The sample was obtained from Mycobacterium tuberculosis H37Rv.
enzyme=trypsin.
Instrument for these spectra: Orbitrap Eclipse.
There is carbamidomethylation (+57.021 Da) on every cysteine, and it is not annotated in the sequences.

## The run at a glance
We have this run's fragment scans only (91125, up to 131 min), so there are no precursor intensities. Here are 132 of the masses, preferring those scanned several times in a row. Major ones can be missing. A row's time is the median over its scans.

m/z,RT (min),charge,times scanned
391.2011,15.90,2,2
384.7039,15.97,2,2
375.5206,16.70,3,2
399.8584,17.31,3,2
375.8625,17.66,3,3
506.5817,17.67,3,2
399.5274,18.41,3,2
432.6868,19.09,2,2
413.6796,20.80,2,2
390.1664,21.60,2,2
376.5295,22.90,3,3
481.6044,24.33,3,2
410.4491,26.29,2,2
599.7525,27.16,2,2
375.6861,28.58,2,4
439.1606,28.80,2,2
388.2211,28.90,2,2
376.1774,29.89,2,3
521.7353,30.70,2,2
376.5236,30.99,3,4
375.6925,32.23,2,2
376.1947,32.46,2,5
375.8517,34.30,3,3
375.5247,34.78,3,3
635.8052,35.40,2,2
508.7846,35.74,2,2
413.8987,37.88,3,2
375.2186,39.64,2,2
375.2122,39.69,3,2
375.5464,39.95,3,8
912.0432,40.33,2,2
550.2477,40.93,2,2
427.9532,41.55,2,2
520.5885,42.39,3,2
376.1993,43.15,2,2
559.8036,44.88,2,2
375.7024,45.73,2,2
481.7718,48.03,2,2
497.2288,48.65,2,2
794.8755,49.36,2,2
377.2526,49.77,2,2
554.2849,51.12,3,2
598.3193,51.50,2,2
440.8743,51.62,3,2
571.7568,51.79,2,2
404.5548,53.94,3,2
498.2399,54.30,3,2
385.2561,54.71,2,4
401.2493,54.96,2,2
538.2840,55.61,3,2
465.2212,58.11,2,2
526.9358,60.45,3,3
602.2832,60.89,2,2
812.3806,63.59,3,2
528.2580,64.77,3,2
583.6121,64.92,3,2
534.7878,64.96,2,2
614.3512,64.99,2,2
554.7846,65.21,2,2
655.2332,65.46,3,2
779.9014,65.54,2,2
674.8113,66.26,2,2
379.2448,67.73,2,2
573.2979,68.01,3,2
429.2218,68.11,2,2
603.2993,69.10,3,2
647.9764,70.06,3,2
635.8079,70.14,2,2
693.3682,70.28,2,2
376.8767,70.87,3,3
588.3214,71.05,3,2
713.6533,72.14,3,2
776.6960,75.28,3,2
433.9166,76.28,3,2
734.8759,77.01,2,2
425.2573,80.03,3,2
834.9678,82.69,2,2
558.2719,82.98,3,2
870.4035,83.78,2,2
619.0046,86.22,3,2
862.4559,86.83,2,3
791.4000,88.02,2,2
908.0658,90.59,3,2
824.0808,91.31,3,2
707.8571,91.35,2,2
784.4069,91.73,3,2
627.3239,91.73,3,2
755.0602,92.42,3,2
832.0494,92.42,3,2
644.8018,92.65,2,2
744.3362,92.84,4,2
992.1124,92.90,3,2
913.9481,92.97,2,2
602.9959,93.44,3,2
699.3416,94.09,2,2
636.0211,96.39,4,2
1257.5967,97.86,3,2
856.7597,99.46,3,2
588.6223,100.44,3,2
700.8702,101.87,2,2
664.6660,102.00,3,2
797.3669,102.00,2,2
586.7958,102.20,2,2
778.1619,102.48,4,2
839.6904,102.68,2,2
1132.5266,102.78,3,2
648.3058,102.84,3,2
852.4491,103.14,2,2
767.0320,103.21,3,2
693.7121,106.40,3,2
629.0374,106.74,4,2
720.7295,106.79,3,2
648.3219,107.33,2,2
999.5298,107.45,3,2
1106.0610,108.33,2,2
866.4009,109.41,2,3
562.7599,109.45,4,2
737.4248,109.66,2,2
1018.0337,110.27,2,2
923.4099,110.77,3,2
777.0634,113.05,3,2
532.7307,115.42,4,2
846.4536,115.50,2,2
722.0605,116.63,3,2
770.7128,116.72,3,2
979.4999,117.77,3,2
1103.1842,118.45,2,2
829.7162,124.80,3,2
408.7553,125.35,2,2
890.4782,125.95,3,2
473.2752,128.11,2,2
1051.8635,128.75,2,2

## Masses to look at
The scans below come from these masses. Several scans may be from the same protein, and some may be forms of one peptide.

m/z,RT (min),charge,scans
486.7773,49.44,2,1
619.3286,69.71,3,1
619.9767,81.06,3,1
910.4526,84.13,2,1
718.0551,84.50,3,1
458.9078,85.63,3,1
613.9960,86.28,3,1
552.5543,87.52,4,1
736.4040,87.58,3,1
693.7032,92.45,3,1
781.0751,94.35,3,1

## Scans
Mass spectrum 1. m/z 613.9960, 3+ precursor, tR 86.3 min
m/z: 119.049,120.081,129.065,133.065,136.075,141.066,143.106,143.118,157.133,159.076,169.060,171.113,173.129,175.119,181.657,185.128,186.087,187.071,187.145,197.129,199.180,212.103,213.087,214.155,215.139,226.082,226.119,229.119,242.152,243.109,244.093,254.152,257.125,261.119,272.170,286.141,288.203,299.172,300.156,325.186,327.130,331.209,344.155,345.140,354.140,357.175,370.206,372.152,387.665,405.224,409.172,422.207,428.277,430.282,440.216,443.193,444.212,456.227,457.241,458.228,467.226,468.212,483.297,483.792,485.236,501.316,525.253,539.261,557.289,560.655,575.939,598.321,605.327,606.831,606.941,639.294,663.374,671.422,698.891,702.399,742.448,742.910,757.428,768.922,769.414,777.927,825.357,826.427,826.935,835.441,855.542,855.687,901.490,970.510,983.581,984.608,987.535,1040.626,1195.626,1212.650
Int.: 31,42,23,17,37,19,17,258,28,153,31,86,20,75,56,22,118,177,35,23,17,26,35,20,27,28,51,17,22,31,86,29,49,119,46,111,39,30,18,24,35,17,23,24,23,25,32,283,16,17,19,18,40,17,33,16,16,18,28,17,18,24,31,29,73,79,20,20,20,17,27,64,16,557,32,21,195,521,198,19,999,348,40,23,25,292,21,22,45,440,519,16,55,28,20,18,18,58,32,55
Peptide call: GLDASALPQMVTVERPR [confident, 99%]
From: Arginine--tRNA ligase (argS, P9WFW5)
Fragment matches: 606.831 y10^2 | 835.441 y15^2 | 777.927 y14^2 | 143.118 a2 | 698.891 y12^2 | 663.374 y11^2 | 286.141 b3 | 171.113 b2 | 175.119 y1 | 598.321 y10-NH3^2 | 1212.650 y10 | 272.170 y2 | 826.935 y15-NH3^2 | 428.277 y3 | 757.428 y6 | 1195.626 y10-NH3 | 970.510 y8-NH3 | 357.175 b4 | 769.414 y14-NH3^2 | 345.140 internal DASA | 768.922 y14-H2O^2 | 826.427 y15-H2O^2 | 987.535 y8 | 456.227 internal PQMV | 300.156 internal LDA | 444.212 b5

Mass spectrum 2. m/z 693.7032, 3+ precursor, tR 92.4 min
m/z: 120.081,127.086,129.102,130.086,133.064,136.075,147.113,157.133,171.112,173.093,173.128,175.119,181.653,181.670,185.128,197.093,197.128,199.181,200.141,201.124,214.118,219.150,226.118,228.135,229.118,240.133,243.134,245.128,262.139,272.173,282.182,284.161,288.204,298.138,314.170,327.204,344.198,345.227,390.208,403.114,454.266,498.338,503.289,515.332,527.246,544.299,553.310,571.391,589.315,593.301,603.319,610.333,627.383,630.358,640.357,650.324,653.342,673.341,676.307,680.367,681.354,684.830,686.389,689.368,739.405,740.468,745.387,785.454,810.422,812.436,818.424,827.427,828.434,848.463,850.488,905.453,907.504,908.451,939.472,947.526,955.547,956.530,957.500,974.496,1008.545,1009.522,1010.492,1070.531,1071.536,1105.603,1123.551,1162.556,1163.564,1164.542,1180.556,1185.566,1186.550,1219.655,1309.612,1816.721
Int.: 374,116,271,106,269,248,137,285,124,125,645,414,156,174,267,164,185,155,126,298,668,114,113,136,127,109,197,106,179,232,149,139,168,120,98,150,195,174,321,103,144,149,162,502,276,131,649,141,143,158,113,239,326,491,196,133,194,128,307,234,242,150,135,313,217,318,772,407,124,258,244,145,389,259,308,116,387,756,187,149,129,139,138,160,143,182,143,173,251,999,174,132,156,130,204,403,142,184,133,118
Peptide call: VNLEFVSANPTGPIHIGGTR [confident, 99%]
From: Arginine--tRNA ligase (argS, P9WFW5)
Fragment matches: 1105.603 y11 | 214.118 b2 | 553.310 y11^2 | 175.119 y1 | 907.504 y9 | 120.081 imm(F) | 390.208 y4 | 689.368 y14^2 | 850.488 y8 | 812.436 y16^2 | 1071.536 b10 | 610.333 y12^2 | 680.367 y14-H2O^2 | 640.357 y6 | 1219.655 y12 | 197.093 b2-NH3 | 503.289 y5 | 974.496 b9 | 327.204 b3 | 454.266 y9^2 | 1008.545 y10 | 228.135 internal IGG | 544.299 y11-H2O^2 | 603.319 b5
Likely interfering peptide: LAEKPFVLGNTYDDGLGIR (3+, m/z 693.37): 185.128 b2 | 288.204 y2 | 314.170 b3 | 345.227 y3 | 515.332 y5 | 630.358 y6 | 686.389 b6 | 745.387 y7 | 785.454 b7 | 908.451 y8 | 1180.556 y11

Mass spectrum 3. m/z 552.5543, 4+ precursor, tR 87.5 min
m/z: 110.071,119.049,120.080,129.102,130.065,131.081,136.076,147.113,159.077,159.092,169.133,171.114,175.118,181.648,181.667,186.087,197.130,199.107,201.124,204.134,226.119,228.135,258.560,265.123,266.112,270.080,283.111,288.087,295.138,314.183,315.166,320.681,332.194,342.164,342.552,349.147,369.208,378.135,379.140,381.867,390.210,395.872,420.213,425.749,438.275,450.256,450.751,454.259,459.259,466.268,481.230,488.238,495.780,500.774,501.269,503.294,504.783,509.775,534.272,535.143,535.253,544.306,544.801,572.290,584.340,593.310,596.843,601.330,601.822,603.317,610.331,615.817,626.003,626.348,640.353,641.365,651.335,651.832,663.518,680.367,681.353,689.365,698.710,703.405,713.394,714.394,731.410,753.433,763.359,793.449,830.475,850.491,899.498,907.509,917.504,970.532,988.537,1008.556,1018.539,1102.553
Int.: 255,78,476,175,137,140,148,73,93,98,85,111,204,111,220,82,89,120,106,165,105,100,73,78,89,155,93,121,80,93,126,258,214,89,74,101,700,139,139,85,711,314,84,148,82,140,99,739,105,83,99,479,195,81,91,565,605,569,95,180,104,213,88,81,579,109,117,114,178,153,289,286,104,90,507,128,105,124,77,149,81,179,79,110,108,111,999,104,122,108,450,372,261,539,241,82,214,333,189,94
Against scan 2, the neutral mass is about 128.10 Da heavier. Shared peaks include that scan's y5, y6, y8, y9, y9^2, y10, y12^2 and y14^2. Moved by the same mass: scan 2's b5 to 731.410 (b6 here).
Peptide call: KVNLEFVSANPTGPIHIGGTR [confident, 99%]
From: Arginine--tRNA ligase (argS, P9WFW5)
Fragment matches: 731.410 b6 | 454.259 y9^2 | 390.210 y4 | 369.208 y11^3 | 504.783 y10^2 | 584.340 b5 | 503.294 y5 | 907.509 y9 | 640.353 y6 | 120.080 imm(F) | 830.475 b7 | 850.491 y8 | 1008.556 y10 | 610.331 y12^2 | 899.498 b8-H2O | 320.681 y6^2 | 110.071 imm(H) | 917.504 b8 | 988.537 b9 | 544.306 y11-H2O^2 | 175.118 y1 | 495.780 y10-H2O^2 | 689.365 y14^2 | 601.822 y12-NH3^2 | 680.367 y14-H2O^2 | 425.749 y8^2 | 131.081 internal SA-CO | 450.256 b8-H2O^2 | 199.107 internal PT | 601.330 y12-H2O^2 | 171.114 internal IG | 713.394 b6-H2O | 459.259 b8^2 | 753.433 y7 | 228.135 internal NL | 159.077 internal SA | 544.801 y11-NH3^2 | 466.268 internal PTGPI | 970.532 b9-H2O | 186.087 internal AN | 438.275 b4-NH3

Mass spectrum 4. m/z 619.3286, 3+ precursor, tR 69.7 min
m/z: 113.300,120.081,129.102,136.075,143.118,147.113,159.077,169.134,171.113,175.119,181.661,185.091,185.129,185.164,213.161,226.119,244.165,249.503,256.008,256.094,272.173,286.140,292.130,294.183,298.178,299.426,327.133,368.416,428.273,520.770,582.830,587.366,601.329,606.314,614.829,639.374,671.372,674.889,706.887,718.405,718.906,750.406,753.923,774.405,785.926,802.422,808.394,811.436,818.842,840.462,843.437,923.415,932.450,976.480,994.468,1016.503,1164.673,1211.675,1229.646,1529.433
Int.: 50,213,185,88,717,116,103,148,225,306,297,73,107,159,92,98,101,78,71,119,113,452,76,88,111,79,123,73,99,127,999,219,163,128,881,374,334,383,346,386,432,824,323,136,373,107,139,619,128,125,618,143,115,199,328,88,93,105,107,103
Relative to scan 1, the neutral mass is about 16.00 Da heavier. Recurring here: that scan's b2, b3, y1, y2 and y3. Moved by the same mass, divided by the ion's charge: that scan's y10^2 to 614.829, y11^2 to 671.372, y12^2 to 706.887, y14^2 to 785.926, y15^2 to 843.437.
Peptide call: GLDASALPQM(ox)VTVERPR [confident, 99%]
From: Arginine--tRNA ligase (argS, P9WFW5)
Fragment matches: 582.830 y10-CH4SO^2 | 614.829 y10^2 | 750.406 y13^2 | 143.118 a2 | 811.436 y15-CH4SO^2 | 843.437 y15^2 | 286.140 b3 | 718.906 y13-CH4SO^2 iso1 | 718.405 y13-CH4SO^2 | 674.889 y12-CH4SO^2 | 639.374 y11-CH4SO^2 | 785.926 y14^2 | 706.887 y12^2 | 671.372 y11^2 | 753.923 y14-CH4SO^2 | 175.119 y1 | 171.113 b2 | 606.314 y10-NH3^2 | 272.173 y2 | 428.273 y3

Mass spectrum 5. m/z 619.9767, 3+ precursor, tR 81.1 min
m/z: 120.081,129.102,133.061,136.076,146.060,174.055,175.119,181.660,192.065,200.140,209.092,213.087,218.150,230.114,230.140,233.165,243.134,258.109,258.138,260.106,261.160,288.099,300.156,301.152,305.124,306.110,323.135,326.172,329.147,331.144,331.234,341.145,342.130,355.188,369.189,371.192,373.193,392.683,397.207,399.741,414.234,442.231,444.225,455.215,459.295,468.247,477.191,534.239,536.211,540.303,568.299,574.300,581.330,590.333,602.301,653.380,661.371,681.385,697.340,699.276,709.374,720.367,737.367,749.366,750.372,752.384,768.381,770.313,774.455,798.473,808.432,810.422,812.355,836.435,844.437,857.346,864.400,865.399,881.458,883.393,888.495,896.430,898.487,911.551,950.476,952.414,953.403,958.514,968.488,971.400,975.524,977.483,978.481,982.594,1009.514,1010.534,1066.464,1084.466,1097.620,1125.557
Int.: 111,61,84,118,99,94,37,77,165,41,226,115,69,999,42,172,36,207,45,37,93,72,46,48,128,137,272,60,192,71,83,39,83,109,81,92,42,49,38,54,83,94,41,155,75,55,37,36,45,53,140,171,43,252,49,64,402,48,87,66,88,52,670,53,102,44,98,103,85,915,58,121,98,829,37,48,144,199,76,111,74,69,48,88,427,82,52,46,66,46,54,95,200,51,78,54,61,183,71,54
Peptide call: IPEHGDYASNLAMQLAK [confident, 99%]
From: Arginine--tRNA ligase (argS, P9WFW5)
Fragment matches: 661.371 y6 | 590.333 y5 | 1084.466 b10 | 864.400 y16-NH3^2 | 136.076 imm(Y) | 883.393 b8 | 812.355 b7 | 774.455 y7 | 331.234 y3 | 952.414 b9-H2O | 459.295 y4 | 888.495 y8 | 218.150 y2 | 129.102 y1-H2O | 1066.464 b10-H2O | 975.524 y9 | 958.514 y9-NH3 | 200.140 y2-H2O

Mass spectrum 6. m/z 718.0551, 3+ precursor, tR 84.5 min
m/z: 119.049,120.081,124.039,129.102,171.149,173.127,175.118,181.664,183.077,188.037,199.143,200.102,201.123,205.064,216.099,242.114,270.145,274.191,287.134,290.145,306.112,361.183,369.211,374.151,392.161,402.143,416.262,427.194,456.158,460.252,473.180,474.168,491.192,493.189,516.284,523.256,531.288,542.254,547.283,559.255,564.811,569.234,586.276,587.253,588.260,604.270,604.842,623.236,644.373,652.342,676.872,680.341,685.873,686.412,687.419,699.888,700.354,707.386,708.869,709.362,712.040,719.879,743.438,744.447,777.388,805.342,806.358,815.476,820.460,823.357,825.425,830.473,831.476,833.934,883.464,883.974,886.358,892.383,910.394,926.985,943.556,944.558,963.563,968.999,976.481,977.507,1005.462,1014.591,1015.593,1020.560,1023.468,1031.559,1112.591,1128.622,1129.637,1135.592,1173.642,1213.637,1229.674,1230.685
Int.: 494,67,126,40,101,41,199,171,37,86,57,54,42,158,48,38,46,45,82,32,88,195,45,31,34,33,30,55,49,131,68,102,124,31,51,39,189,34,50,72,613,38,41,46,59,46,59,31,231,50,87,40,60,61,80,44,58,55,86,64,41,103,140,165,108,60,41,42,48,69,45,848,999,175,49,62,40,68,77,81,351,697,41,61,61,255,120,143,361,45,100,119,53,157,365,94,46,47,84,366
Peptide call: VVTSVIDAGHSYGHSLLLAGR [probable, 90%]
From: Arginine--tRNA ligase (argS, P9WFW5)
Fragment matches: 977.507 y19^2 | 175.118 y1 | 833.934 y16^2 | 777.388 y15^2 | 719.879 y14^2 | 171.149 a2 | 926.985 y18^2 | 968.999 y19-NH3^2 | 199.143 b2 | 883.464 y17^2 | 1173.642 y11 | 369.211 b4-H2O | 825.425 y16-NH3^2 | 712.040 parent-H2O^3 | 416.262 y4
Likely interfering peptide: GM(ox)TNAISVLAVADR (2+, m/z 717.37): 205.064 b2 | 290.145 y2 | 306.112 b3 | 361.183 y3 | 460.252 y4 | 491.192 b5 | 531.288 y5 | 604.270 b6 | 644.373 y6 | 743.438 y7 | 830.473 y8 | 943.556 y9 | 1014.591 y10 | 1229.674 y12

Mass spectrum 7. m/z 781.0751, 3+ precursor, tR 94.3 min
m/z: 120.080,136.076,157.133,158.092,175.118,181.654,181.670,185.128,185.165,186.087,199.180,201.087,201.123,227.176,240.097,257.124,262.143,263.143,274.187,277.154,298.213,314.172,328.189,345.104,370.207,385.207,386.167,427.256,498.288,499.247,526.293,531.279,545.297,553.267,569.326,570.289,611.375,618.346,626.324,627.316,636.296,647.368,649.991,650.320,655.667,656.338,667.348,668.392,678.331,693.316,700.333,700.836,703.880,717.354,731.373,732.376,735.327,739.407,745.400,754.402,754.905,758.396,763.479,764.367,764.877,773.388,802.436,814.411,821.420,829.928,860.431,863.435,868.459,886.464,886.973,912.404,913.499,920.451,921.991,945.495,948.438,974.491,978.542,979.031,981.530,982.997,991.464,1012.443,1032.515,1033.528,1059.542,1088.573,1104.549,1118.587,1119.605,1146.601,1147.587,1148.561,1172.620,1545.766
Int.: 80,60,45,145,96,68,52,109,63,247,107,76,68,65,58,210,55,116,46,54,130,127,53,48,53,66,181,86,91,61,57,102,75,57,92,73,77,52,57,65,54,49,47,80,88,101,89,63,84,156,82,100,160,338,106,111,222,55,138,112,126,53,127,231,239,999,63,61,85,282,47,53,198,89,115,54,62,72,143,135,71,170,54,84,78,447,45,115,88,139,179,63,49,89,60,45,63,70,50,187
Peptide call: NAAELALIPDTNHLELLNHDK [confident, 99%]
From: Arginine--tRNA ligase (argS, P9WFW5)
Fragment matches: 773.388 y13^2 | 829.928 y14^2 | 186.087 b2 | 764.877 y13-NH3^2 | 764.367 y13-H2O^2 | 257.124 b3 | 868.459 y7 | 1545.766 y13 | 386.167 b4 | 158.092 a2 | 921.991 y16^2 | 298.213 internal LAL | 314.172 internal AEL | 886.973 y15^2 iso1 | 1118.587 y9 | 886.464 y15^2 | 667.348 y11^2 | 427.256 internal ELAL | 821.420 y14-NH3^2 | 981.530 y8 | 570.289 b6 | 385.207 internal AAEL | 499.247 b5 | 240.097 b3-NH3 | 553.267 b6-NH3 | 626.324 y5 | 262.143 y2 | 739.407 y6 | 978.542 y17^2 | 370.207 y6^2

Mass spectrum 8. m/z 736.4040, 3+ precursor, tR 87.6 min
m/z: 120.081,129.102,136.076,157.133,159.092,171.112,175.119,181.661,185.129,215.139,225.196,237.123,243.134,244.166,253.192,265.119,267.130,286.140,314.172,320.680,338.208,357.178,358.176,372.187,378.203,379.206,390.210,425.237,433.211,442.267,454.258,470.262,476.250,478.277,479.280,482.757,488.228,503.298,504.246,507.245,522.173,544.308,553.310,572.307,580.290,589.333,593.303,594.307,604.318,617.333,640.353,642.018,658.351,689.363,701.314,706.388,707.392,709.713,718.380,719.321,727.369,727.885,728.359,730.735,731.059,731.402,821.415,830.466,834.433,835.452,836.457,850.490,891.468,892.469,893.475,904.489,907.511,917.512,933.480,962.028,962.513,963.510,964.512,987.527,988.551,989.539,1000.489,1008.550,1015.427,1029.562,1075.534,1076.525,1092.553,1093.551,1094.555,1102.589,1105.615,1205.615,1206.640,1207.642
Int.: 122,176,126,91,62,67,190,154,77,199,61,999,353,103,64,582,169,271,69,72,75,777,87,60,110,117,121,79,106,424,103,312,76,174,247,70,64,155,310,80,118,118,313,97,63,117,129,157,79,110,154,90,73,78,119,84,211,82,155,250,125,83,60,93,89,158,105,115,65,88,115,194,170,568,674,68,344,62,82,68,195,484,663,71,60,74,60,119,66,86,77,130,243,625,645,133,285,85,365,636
Same neutral mass as scan 3, in a different charge state and at about the same time. Shared peaks include that scan's y5, y6, y6^2, y8, y9, y9^2, y10 and y14^2.
Peptide call: KVNLEFVSANPTGPIHIGGTR [confident, 99%]
From: Arginine--tRNA ligase (argS, P9WFW5)
Fragment matches: 907.511 y9 | 553.310 y11^2 | 1105.615 y11 | 850.490 y8 | 175.119 y1 | 731.402 b6 | 503.298 y5 | 640.353 y6 | 1102.589 b10 | 120.081 imm(F) | 390.210 y4 | 1008.550 y10 | 544.308 y11-H2O^2 | 830.466 b7 | 454.258 y9^2 | 730.735 parent-NH3^3 | 727.885 b14^2 | 689.363 y14^2 | 320.680 y6^2 | 917.512 b8 | 988.551 b9
Likely interfering peptide: TYLEAGQIDGFVR (2+, m/z 734.88): 265.119 b2 | 378.203 b3 | 478.277 y4 | 507.245 b4 | 593.303 y5 | 706.388 y6 | 891.468 y8

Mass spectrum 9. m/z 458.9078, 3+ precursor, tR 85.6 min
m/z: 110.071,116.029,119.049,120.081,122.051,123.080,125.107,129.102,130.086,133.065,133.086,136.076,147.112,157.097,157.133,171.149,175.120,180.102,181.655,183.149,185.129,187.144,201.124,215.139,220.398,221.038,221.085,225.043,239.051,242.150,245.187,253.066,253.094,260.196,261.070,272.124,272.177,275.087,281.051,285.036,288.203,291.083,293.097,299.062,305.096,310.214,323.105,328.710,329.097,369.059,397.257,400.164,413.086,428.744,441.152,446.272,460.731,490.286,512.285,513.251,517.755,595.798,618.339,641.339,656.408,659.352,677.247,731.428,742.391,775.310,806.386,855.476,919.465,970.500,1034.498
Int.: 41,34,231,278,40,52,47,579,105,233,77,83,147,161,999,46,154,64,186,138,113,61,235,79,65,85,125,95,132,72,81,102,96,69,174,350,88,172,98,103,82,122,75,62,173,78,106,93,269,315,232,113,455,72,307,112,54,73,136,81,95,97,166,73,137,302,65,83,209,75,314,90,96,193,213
Peptide call: AIGVDLM(ox)FDHIK [confident, 99%]
From: Arginine--tRNA ligase (argS, P9WFW5)
Fragment matches: 157.133 a2 | 129.102 y1-H2O | 272.124 internal GVD | 806.386 y6 | 659.352 y5 | 120.081 imm(F) | 397.257 y3 | 1034.498 y8 | 742.391 y6-CH4SO | 970.500 y8-CH4SO | 147.112 y1 | 512.285 y4 | 400.164 internal FDH | 185.129 b2 | 130.086 y1-NH3 | 595.798 y10^2 | 919.465 y7 | 517.755 y8^2 | 855.476 y7-CH4SO | 641.339 y5-H2O | 242.150 b3 | 260.196 y2 | 110.071 imm(H)

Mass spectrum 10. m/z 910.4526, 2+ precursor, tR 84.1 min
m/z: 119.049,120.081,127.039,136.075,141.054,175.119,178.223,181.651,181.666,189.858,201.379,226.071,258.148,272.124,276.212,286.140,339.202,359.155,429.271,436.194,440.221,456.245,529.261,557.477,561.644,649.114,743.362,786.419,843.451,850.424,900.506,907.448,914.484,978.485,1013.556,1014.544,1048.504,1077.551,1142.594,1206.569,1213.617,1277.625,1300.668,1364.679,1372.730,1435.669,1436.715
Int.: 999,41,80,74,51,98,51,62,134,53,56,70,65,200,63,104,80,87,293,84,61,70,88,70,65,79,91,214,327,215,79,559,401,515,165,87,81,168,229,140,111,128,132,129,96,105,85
Peptide call: VDGIASAEVAGPGFINM(ox)R [confident, 99%]
From: Arginine--tRNA ligase (argS, P9WFW5)
Fragment matches: 907.448 y8 | 978.485 y9 | 914.484 y9-CH4SO | 843.451 y8-CH4SO | 1142.594 y11-CH4SO | 850.424 y7 | 272.124 b3 | 1077.551 y10 | 1013.556 y10-CH4SO | 1300.668 y13-CH4SO | 1364.679 y13 | 1277.625 y12 | 286.140 internal DGI | 175.119 y1 | 743.362 b8 | 359.155 internal ASAE | 436.194 y3 | 456.245 b5 | 120.081 imm(F)

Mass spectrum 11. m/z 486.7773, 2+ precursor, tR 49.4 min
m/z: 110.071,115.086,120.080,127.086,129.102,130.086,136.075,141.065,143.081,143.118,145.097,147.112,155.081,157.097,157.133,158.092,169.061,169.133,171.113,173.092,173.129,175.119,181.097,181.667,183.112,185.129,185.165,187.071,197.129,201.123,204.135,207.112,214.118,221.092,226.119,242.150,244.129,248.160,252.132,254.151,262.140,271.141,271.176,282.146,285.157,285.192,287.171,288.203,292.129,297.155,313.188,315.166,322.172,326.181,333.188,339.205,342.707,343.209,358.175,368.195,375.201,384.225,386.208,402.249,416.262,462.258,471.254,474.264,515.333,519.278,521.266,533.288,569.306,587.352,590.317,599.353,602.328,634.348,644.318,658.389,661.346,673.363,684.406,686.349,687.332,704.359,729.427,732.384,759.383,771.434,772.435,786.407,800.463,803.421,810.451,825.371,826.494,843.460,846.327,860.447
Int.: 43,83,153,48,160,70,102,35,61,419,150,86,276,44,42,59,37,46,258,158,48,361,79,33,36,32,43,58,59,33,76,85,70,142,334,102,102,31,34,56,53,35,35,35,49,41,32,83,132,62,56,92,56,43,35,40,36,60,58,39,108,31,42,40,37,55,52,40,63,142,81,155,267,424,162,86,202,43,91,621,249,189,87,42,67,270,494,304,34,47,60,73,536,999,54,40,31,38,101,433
Peptide call: ATAAAVLAER [confident, 99%]
From: Arginine--tRNA ligase (argS, P9WFW5)
Fragment matches: 658.389 y6 | 800.463 y8 | 729.427 y7 | 587.352 y5 | 175.119 y1 | 226.119 b3-H2O | 155.081 b2-H2O | 173.092 b2 | 145.097 a2 | 375.201 y3 | 244.129 b3 | 242.150 internal AAV | 315.166 b4 | 214.118 internal AAA | 297.155 b4-H2O | 158.092 y1-NH3 | 358.175 y3-NH3 | 313.188 internal AAAV | 471.254 y4-NH3 | 386.208 b5 | 368.195 b5-H2O | 287.171 a4
Likely interfering peptide: YGALPEPAR (2+, m/z 487.26): 221.092 b2 | 292.129 b3 | 343.209 y3 | 569.306 y5 | 810.451 y8

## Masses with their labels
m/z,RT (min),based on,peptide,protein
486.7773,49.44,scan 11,ATAAAVLAER,argS
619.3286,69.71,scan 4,GLDASALPQM(ox)VTVERPR,argS
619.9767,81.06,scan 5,IPEHGDYASNLAMQLAK,argS
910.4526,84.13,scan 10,VDGIASAEVAGPGFINM(ox)R,argS
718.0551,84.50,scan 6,VVTSVIDAGHSYGHSLLLAGR,argS
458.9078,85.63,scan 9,AIGVDLM(ox)FDHIK,argS
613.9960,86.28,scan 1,GLDASALPQMVTVERPR,argS
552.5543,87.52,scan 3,KVNLEFVSANPTGPIHIGGTR,argS
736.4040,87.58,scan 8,KVNLEFVSANPTGPIHIGGTR,argS
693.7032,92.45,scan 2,VNLEFVSANPTGPIHIGGTR,argS
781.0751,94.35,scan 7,NAAELALIPDTNHLELLNHDK,argS

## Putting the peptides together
- Scans 1, 2, 3, 4, 5, 6, 7, 8, 9, 10 and 11: 9 peptides of Arginine--tRNA ligase (argS, P9WFW5). These scans cover residues 12-55, 75-92, 101-142, 228-239 and 442-462 of its 550 residues.